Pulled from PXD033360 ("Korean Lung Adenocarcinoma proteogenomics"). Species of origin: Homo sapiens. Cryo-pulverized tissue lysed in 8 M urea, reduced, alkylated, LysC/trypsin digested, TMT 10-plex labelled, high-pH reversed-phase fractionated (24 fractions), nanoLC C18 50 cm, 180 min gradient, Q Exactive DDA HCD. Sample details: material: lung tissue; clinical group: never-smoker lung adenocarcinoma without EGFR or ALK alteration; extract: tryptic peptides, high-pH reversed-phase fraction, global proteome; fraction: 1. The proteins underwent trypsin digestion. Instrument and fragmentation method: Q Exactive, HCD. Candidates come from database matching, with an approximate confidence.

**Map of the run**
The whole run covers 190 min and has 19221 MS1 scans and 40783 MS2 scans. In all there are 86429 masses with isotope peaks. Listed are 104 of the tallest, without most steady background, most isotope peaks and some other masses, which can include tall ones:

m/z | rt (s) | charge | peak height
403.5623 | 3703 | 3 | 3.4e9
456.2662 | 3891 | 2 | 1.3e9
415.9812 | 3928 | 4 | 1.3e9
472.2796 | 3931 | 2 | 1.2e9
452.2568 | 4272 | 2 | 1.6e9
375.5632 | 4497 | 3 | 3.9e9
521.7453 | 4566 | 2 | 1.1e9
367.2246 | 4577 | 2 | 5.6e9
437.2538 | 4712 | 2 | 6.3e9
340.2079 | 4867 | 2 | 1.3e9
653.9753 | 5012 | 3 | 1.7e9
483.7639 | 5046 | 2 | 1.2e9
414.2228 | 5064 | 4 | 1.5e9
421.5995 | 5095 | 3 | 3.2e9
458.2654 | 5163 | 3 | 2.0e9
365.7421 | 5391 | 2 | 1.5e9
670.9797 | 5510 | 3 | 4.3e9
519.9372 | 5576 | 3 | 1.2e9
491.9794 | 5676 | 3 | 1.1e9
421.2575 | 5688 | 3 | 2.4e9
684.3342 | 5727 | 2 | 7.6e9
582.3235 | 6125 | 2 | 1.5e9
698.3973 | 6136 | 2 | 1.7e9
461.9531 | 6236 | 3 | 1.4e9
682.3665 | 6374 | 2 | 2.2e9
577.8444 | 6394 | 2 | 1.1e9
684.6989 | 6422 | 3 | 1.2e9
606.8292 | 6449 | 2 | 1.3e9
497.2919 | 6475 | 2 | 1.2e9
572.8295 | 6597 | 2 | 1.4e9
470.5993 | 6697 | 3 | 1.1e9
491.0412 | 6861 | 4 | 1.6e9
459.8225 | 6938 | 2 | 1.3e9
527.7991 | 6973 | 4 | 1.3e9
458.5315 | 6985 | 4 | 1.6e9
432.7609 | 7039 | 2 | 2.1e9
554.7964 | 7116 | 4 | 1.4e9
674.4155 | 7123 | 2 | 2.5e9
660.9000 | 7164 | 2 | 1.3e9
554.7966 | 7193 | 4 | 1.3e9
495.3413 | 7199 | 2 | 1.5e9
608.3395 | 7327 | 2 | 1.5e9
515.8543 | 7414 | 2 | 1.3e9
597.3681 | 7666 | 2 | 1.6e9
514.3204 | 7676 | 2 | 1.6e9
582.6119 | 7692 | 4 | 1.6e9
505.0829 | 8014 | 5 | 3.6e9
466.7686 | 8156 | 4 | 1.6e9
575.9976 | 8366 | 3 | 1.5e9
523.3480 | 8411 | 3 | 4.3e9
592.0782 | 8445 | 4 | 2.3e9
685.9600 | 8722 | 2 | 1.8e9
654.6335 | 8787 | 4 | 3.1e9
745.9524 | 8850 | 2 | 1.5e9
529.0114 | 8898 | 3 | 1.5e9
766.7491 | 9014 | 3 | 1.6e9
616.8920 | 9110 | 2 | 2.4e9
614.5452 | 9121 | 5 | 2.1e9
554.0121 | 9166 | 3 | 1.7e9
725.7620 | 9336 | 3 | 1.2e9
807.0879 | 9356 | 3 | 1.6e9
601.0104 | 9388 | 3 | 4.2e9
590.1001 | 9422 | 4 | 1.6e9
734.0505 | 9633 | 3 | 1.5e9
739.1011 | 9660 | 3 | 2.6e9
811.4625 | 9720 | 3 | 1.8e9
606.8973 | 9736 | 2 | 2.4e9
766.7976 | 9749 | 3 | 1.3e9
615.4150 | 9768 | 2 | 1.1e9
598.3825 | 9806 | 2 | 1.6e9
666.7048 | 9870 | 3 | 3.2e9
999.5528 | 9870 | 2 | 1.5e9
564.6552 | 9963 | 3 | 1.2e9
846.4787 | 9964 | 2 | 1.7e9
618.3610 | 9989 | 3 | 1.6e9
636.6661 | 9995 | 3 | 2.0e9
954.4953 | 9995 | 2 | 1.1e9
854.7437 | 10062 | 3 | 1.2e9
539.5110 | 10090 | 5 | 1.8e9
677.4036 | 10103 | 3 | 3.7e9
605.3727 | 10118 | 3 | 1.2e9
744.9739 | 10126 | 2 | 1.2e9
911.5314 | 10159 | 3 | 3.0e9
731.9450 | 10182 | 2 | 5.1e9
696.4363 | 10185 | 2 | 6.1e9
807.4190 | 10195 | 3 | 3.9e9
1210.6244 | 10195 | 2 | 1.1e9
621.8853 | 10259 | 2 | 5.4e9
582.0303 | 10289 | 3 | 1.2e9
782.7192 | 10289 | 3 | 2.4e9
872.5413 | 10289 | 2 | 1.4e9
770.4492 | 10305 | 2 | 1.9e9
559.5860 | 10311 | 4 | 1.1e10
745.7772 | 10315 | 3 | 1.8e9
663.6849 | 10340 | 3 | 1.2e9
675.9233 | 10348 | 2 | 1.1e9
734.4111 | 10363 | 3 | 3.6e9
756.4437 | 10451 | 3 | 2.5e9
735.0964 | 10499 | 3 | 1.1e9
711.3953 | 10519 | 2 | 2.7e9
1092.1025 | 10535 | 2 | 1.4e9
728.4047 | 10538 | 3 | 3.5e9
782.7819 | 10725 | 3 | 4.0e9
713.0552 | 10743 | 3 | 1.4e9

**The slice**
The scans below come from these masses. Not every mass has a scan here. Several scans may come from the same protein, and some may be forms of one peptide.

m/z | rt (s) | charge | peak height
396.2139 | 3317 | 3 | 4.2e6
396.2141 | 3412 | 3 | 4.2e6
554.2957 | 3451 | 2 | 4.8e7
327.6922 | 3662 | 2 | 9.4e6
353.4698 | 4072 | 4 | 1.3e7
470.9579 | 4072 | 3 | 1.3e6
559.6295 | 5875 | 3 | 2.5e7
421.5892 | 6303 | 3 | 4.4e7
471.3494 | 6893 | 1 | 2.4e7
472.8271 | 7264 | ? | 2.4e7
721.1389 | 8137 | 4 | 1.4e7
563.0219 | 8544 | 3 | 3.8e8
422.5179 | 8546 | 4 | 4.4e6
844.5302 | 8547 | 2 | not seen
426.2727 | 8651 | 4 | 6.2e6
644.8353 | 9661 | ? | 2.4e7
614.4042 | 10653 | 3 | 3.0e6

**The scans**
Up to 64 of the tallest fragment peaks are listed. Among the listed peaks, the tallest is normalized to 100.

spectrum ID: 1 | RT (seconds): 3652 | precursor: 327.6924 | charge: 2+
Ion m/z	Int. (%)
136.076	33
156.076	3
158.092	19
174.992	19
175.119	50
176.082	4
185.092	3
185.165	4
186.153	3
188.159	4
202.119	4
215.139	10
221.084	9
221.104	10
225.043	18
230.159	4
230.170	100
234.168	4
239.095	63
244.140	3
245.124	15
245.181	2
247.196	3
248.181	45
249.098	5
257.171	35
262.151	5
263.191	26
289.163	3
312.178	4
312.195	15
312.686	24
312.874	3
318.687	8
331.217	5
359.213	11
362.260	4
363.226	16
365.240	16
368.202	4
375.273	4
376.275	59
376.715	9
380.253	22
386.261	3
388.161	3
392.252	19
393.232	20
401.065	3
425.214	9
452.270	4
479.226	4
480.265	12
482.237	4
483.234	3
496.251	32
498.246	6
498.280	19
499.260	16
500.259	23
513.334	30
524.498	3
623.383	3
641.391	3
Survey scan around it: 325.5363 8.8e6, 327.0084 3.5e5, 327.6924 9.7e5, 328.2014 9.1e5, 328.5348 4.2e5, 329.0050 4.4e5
Possible peptides: unidentified

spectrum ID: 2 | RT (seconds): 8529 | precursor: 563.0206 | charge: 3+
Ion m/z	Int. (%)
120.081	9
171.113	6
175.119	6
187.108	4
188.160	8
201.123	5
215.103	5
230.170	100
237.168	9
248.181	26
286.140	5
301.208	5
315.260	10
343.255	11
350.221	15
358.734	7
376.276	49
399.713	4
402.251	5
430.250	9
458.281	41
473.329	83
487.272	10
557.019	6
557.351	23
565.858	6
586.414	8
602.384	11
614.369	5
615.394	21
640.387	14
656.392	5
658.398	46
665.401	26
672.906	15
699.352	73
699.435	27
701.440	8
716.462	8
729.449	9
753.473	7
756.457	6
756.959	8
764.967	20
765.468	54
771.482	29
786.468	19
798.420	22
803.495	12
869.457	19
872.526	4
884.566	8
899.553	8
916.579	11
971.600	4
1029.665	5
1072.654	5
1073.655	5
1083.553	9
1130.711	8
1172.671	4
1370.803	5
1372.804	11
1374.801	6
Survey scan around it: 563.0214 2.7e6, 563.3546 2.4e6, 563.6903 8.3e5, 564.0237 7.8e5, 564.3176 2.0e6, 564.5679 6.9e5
Possible peptides:
* (+229.16)-LDVTILSPSRK(+229.16) | 99%
Protein: Filamin-B (FLNB, O75369)
Labelled peaks:
whole tag: 230.170
y1: 376.276
b4: 658.398
b2: 458.281
b5: 771.482
y4-17: 699.435
b3: 557.351
y9^2+: 615.394
y5-17: 786.468
y4-17^2+: 350.221
y10^2+: 672.906
b4-18: 640.387
y5: 803.495
y3-17: 602.384
b1: 343.255
y6: 916.579
a1: 315.260
b6: 884.566
y4: 716.462
y6-17: 899.553
y8: 1130.711
b5-18: 753.473
y4^2+: 358.734
y8^2+: 565.858
p-18^3+: 557.019
int(VT): 201.123
int(DV): 215.103
b10^2+: 656.392
y7: 1029.665
y5^2+: 402.251
int(DV-28): 187.108
b7: 971.600

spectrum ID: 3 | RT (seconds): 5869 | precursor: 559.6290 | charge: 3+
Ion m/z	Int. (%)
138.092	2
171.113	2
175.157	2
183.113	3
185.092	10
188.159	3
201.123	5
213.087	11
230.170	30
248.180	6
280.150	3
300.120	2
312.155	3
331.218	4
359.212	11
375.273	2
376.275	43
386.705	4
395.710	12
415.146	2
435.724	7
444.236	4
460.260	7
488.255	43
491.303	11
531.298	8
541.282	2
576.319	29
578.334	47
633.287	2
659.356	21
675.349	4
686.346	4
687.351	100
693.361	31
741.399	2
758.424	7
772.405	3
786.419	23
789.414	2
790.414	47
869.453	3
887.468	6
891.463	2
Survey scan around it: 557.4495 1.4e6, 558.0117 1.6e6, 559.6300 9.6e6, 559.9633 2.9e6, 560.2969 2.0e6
Possible peptides:
* (+229.16)-EEAQVTPDSDK(+229.16) | 99%
Protein: Filamin-B (FLNB, O75369)
Labelled peaks:
b4: 687.351
y3: 578.334
y5: 790.414
b2: 488.255
y1: 376.275
y4: 693.361
whole tag: 230.170
b5: 786.419
a4: 659.356
y5^2+: 395.710
int(PD): 213.087
y2: 491.303
b1: 359.212
int(PD-28): 185.092
a3: 531.298
a5: 758.424
a2: 460.260
b6: 887.468
int(VT): 201.123
y4-18: 675.349
a1: 331.218
y5-18^2+: 386.705
b6-18: 869.453
y5-18: 772.405
int(VT-18): 183.113
y6: 891.463
b3-18: 541.282
int(PDSD): 415.146
int(PDS): 300.120

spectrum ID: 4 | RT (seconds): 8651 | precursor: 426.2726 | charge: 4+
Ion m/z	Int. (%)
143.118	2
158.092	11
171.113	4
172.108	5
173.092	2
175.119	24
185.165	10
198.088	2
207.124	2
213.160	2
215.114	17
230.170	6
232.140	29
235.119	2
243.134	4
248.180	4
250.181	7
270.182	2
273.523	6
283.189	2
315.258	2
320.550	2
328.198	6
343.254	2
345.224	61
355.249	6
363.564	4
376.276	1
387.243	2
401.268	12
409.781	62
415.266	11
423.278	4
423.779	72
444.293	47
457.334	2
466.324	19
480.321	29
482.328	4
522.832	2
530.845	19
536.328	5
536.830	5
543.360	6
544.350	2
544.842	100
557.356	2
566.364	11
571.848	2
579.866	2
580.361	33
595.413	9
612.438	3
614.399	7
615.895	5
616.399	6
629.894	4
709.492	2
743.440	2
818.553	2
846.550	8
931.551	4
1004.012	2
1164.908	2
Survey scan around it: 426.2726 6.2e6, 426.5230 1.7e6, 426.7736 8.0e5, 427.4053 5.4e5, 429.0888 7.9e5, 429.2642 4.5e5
Possible peptides:
* (+229.16)-IRLPHLEAVVIGR | 99%
Protein: Aprataxin (APTX, Q7Z2E3)
Labelled peaks:
b7^2+: 544.842
b5^2+: 423.779
y3: 345.224
y4: 444.293
b8^2+: 580.361
y2: 232.140
b6^2+: 480.321
y1: 175.119
y2-17: 215.114
y1-17: 158.092
b5-17^2+: 415.266
int(VI-28): 185.165
b3-17: 595.413
b5: 846.550
y6: 614.399
b2^2+: 250.181
y5: 543.360
whole tag: 230.170
b4^2+: 355.249
y3-17: 328.198
b7-17^2+ isotope: 536.830
b7-17^2+: 536.328
b2-17: 482.328
int(LE): 243.134
b9^2+: 629.894
int(AV): 171.113
b7^3+: 363.564
b3: 612.438
int(VI): 213.160
int(PH-28): 207.124
a1: 315.258
int(PH): 235.119
b1: 343.254
b4: 709.492
b8-17^2+: 571.848
b8^3+: 387.243
a5: 818.553
y7: 743.440
b6^3+: 320.550
int(AV-28): 143.118
int(AVV): 270.182

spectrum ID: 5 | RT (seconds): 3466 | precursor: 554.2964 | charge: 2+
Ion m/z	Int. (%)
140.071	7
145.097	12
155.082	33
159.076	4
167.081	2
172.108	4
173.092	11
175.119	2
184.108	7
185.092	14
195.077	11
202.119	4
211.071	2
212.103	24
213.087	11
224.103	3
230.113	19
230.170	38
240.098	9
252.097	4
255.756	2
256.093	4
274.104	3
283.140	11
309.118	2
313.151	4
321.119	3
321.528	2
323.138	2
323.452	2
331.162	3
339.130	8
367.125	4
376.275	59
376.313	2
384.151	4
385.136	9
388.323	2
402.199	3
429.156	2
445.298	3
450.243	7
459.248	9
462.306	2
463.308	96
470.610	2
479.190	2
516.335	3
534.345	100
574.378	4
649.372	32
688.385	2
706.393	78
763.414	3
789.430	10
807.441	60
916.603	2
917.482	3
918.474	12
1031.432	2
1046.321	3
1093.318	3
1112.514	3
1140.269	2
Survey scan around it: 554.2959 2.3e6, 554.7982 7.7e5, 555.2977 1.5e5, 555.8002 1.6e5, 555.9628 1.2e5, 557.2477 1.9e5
Possible peptides:
* ATQTGDASK(+229.16) | 99%
Protein: Filamin-B (FLNB, O75369)
Labelled peaks:
y3: 534.345
y2: 463.308
y5: 706.393
y6: 807.441
y1: 376.275
whole tag: 230.170
b2-18: 155.082
y4: 649.372
int(TQ-18): 212.103
int(TQ): 230.113
a2: 145.097
y7-17: 918.474
b2: 173.092
b3-18: 283.140
y6-18: 789.430
y7-18^2+: 459.248
int(TQ-28): 202.119
int(TQT-18): 313.151
int(TGD-18): 256.093
int(TG): 159.076
int(TGD): 274.104
y2-18: 445.298
y7-18: 917.482
int(TQT): 331.162
y3-18: 516.335
b4: 402.199
y5-18: 688.385

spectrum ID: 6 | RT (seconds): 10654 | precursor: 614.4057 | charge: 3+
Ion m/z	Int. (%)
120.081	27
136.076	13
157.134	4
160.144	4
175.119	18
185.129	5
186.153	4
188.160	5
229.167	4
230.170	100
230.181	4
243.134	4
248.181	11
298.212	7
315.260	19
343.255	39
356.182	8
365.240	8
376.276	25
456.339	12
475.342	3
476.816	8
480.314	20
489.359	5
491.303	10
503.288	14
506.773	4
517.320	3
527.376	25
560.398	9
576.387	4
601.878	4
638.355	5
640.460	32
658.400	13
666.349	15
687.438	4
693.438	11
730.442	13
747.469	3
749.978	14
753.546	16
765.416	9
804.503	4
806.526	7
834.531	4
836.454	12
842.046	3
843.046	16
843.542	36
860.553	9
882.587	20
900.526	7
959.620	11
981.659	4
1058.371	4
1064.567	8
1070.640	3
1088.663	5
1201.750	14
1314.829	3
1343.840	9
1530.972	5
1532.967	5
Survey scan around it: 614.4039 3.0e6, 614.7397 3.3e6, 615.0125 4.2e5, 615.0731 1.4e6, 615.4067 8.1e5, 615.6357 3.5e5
Possible peptides:
* (+229.16)-LIALLEVLSQK(+229.16)R | 99%
Protein: Filamin-B (FLNB, O75369) (or a close relative)
Labelled peaks:
whole tag: 230.170
b1: 343.255
b4: 640.460
b3: 527.376
y6^2+: 480.314
b6: 882.587
a1: 315.260
y1: 175.119
b5: 753.546
y8: 1201.750
y11^2+: 749.978
y4-17: 730.442
b2: 456.339
y6: 959.620
y10^2+: 693.438
y5: 860.553
int(IAL): 298.212
y7: 1088.663
b7: 981.659
y4: 747.469
y9: 1314.829

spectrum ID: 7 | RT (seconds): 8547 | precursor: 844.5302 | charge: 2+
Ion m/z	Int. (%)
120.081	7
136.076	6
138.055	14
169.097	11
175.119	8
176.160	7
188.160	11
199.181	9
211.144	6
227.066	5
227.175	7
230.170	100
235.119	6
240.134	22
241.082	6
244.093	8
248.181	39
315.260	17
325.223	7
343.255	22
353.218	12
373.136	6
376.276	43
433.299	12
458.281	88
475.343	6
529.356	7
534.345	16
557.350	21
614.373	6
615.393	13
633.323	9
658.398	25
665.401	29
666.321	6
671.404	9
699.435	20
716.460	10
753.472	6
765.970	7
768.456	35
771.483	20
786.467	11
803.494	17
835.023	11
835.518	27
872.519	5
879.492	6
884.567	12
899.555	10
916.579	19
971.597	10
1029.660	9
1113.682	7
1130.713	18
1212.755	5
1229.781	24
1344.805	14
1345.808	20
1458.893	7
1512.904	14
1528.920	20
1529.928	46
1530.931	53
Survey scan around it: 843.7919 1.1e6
Possible peptides:
* (+229.16)-LDVTILSPSRK(+229.16) as its M+1 isotope | 99%
Protein: Filamin-B (FLNB, O75369)
Labelled peaks:
whole tag: 230.170
b2: 458.281
y1: 376.276
p-17^2+: 835.518
b4: 658.398
y9: 1229.781
b1: 343.255
b3: 557.350
b5: 771.483
y4-17: 699.435
y10 isotope: 1345.808
y6: 916.579
y8: 1130.713
y5: 803.494
a1: 315.260
y10: 1344.805
y9^2+: 615.393
b6: 884.567
p-18^2+: 835.023
y5-17: 786.467
y4: 716.460
b7: 971.597
y6-17: 899.555
int(IL-28): 199.181
y7: 1029.660
a3: 529.356
y8-17: 1113.682
int(IL): 227.175
b5-18: 753.472
y9-17: 1212.755

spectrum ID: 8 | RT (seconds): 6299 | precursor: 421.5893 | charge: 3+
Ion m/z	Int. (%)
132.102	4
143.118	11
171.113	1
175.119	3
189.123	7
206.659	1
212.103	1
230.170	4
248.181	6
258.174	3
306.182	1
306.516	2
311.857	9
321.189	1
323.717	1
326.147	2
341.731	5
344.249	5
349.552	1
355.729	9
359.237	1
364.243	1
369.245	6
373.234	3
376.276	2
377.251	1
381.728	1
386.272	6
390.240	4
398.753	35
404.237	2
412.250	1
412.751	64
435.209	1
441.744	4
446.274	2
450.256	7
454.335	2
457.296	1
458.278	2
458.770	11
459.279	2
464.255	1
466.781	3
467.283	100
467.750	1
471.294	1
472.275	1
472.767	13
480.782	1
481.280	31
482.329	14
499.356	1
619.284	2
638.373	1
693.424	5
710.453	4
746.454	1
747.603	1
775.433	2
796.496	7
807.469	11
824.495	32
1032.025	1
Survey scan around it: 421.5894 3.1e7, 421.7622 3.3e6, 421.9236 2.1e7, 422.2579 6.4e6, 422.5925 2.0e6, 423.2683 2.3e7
Possible peptides:
* (+229.16)-RLPNNHIGI | 99%
Protein: Filamin-B (FLNB, O75369)
Labelled peaks:
b5^2+: 412.751
b5: 824.495
b6^2+: 481.280
b2-17: 482.329
b6-17^2+: 472.767
b5-17: 807.469
b4^2+: 355.729
y2: 189.123
a5: 796.496
b1: 386.272
b4-17: 693.424
y1: 132.102
whole tag: 230.170
b4: 710.453
b5-17^2+: 404.237
int(PNN): 326.147
b6-18^2+: 472.275
b2: 499.356
y2-18: 171.113
int(PN): 212.103

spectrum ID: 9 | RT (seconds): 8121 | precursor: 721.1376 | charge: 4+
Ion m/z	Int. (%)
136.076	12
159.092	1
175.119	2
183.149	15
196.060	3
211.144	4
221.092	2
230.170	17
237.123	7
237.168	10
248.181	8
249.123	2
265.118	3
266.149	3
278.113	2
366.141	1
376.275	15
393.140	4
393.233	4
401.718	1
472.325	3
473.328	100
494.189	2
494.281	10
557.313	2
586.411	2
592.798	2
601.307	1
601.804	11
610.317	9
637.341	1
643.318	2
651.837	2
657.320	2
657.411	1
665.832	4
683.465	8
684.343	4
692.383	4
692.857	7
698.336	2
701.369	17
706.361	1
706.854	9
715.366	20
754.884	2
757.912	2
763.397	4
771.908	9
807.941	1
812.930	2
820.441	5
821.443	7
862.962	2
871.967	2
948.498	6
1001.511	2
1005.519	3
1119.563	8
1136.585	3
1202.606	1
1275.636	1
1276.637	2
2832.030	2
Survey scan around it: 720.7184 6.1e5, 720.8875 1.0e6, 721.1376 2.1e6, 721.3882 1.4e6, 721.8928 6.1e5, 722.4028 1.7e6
Possible peptides:
* (+229.16)-YTPTQQGNM(+15.99)QVLVTYGGDPIPK(+229.16) | 95%
Protein: Filamin-B (FLNB, O75369)
Labelled peaks:
y2: 473.328
whole tag: 230.170
y1: 376.275
int(PI-28): 183.149
immonium Y: 136.076
y2^2+: 237.168
b2: 494.281
b8: 1119.563
y4: 683.465
int(TY-28): 237.123
b6: 948.498
b5: 820.441
int(YGGD): 393.140
b1: 393.233
b4: 692.383
int(PI): 211.144
b7: 1005.519
int(TY): 265.118
y3: 586.411
int(YG): 221.092
int(YGG): 278.113
b9-64: 1202.606

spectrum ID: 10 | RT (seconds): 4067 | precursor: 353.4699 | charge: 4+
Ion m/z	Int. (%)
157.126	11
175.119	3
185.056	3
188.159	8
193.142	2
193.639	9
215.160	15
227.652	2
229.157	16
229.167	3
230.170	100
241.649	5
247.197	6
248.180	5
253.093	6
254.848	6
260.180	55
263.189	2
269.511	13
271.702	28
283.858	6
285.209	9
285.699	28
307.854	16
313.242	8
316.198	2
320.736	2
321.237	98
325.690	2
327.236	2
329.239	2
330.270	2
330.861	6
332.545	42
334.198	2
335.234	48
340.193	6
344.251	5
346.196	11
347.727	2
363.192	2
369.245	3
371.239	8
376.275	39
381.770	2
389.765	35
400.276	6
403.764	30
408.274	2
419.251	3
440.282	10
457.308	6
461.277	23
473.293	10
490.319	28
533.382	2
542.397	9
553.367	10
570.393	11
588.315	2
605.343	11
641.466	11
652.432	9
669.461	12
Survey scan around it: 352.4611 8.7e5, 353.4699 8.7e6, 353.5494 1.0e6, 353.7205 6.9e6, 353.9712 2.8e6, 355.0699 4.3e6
Possible peptides:
* (+229.16)-RAIVHDNK(+229.16) | 99%
Protein: Filamin-B (FLNB, O75369)
Labelled peaks:
whole tag: 230.170
b4^2+: 335.234
y1: 376.275
b5^2+: 403.764
y2: 490.319
b3^2+: 285.699
b6^2+: 461.277
b6^3+: 307.854
b2^2+: 229.157
b5^3+: 269.511
b4: 669.461
b3: 570.393
a4: 641.466
y3: 605.343
y2-17: 473.293
b3-17: 553.367
b2-17: 440.282
b1^2+: 193.639
b4-17: 652.432
a3: 542.397
b2: 457.308
y3-17: 588.315
y4-17^2+: 363.192

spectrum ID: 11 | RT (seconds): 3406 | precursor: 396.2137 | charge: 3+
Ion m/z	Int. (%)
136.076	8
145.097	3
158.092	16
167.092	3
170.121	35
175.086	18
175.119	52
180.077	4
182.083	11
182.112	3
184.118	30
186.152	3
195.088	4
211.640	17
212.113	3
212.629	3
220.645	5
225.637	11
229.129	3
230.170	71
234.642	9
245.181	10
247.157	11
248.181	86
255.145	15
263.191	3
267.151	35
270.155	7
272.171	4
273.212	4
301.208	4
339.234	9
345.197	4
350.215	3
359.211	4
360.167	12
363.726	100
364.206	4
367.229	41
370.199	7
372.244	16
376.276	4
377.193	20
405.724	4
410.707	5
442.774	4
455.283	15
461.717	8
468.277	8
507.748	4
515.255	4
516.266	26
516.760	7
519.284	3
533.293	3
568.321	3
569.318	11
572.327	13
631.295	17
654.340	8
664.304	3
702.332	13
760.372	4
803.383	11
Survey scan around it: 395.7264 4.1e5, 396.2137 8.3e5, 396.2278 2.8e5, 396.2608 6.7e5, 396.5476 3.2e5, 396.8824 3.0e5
Possible peptides:
* (+229.16)-HTADRW(+15.99)R | 90%
Protein: Heat shock protein beta-1 (HSPB1, P04792)
Labelled peaks:
whole tag: 230.170
y1: 175.119
b1: 367.229
y3^2+: 267.151
b1^2+: 184.118
y3-17: 516.266
y2: 377.193
y4-17: 631.295
y1-17: 158.092
y5-17: 702.332
y2-17: 360.167
b2-18^2+: 225.637
y6-17: 803.383
b2^2+: 234.642
a1: 339.234
b4: 654.340
b2: 468.277
y6^2+: 410.707
b5^2+: 405.724
y3: 533.293

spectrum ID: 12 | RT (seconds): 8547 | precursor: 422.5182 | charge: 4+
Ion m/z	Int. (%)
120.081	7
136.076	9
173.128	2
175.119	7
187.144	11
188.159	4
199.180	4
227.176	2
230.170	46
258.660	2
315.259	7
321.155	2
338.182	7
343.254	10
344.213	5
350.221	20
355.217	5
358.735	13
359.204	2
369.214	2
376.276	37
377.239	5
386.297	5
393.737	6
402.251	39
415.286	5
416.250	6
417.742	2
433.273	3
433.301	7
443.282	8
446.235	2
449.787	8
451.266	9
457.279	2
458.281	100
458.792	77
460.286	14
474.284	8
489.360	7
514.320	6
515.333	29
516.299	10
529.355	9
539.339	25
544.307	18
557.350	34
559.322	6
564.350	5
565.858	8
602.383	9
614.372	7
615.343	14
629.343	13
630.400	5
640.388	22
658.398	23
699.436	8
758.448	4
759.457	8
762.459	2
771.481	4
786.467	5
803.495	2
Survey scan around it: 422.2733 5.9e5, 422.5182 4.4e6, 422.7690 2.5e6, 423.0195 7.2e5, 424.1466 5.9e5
Same neutral mass as scan 2, in a different charge state and at about the same time. The peaks in common include that scan's b3, b4, b5, y1, y4^2+, y5, y5^2+ and y8^2+.
Possible peptides:
* (+229.16)-LDVTILSPSRK(+229.16) | 99%
Protein: Filamin-B (FLNB, O75369)
Labelled peaks:
b2: 458.281
y6^2+: 458.792
whole tag: 230.170
y5^2+: 402.251
y1: 376.276
b3: 557.350
y7^2+: 515.333
b3-18: 539.339
b4: 658.398
b4-18: 640.388
y4-17^2+: 350.221
y4^2+: 358.735
b1: 343.254
y3-17: 602.383
a3: 529.355
y8^2+: 565.858
y6-18^2+: 449.787
y4-17: 699.436
a1: 315.259
y5-17^2+: 393.737
y5-17: 786.467
a4: 630.400
int(IL-28): 199.180
b5: 771.481
int(IL): 227.176
y5: 803.495

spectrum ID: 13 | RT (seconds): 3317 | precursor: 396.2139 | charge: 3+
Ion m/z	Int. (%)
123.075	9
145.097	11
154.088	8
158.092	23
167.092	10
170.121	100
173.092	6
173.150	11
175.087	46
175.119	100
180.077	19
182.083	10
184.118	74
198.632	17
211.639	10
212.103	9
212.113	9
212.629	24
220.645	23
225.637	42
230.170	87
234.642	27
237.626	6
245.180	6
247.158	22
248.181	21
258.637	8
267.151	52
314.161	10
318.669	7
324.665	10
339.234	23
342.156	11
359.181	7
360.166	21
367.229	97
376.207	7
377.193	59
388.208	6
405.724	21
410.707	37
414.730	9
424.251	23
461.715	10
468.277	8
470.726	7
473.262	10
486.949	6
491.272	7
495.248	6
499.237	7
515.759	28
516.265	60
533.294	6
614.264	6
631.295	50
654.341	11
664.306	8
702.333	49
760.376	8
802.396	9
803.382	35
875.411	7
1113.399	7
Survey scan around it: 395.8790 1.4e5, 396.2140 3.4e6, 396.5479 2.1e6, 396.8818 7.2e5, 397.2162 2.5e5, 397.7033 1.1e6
The same precursor as scan 11. The peaks in common include scan 11's b2^2+, b4, b5^2+, y1, y2, y3, y3^2+ and y6^2+.
Possible peptides:
* (+229.16)-HTADRW(+15.99)R | 90%
Protein: Heat shock protein beta-1 (HSPB1, P04792)
Labelled peaks:
y1: 175.119
b1: 367.229
whole tag: 230.170
b1^2+: 184.118
y3-17: 516.265
y2: 377.193
y3^2+: 267.151
y4-17: 631.295
y5-17: 702.333
b2-18^2+: 225.637
y6^2+: 410.707
y6-17: 803.382
b2^2+: 234.642
a1: 339.234
y1-17: 158.092
b5^2+: 405.724
y2-17: 360.166
b4: 654.341
int(TA-28): 145.097
y4^2+: 324.665
y6-18: 802.396
b2: 468.277
y3-17^2+: 258.637
b4-18^2+: 318.669
y2-18: 359.181
y3: 533.294
int(TA): 173.092

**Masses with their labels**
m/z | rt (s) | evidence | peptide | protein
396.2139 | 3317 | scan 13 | (+229.16)-HTADRW(+15.99)R | HSPB1
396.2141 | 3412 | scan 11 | (+229.16)-HTADRW(+15.99)R | HSPB1
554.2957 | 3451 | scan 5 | ATQTGDASK(+229.16) | FLNB
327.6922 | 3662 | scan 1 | no label | -
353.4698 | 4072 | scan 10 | (+229.16)-RAIVHDNK(+229.16) | FLNB
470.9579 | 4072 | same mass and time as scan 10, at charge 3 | (+229.16)-RAIVHDNK(+229.16) | FLNB
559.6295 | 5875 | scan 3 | (+229.16)-EEAQVTPDSDK(+229.16) | FLNB
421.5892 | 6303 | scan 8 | (+229.16)-RLPNNHIGI | FLNB
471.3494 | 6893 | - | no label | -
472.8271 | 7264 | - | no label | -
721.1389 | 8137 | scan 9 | (+229.16)-YTPTQQGNM(+15.99)QVLVTYGGDPIPK(+229.16) | FLNB
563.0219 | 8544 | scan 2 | (+229.16)-LDVTILSPSRK(+229.16) | FLNB
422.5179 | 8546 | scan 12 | (+229.16)-LDVTILSPSRK(+229.16) | FLNB
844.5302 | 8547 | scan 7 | (+229.16)-LDVTILSPSRK(+229.16) as its M+1 isotope | FLNB
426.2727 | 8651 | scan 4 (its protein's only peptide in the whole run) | (+229.16)-IRLPHLEAVVIGR | APTX (rests on one peptide)
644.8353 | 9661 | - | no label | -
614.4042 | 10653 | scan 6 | (+229.16)-LIALLEVLSQK(+229.16)R | FLNB (or a close relative)

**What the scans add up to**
- Scans 2, 3, 5, 6, 7, 8, 9, 10 and 12: 7 peptides of Filamin-B (FLNB, O75369). These scans cover residues 50-61, 301-311, 910-931, 977-987, 1565-1572, 1608-1616 and 1956-1964 of its 2602 residues. 1 of the peptides could also come from a close relative.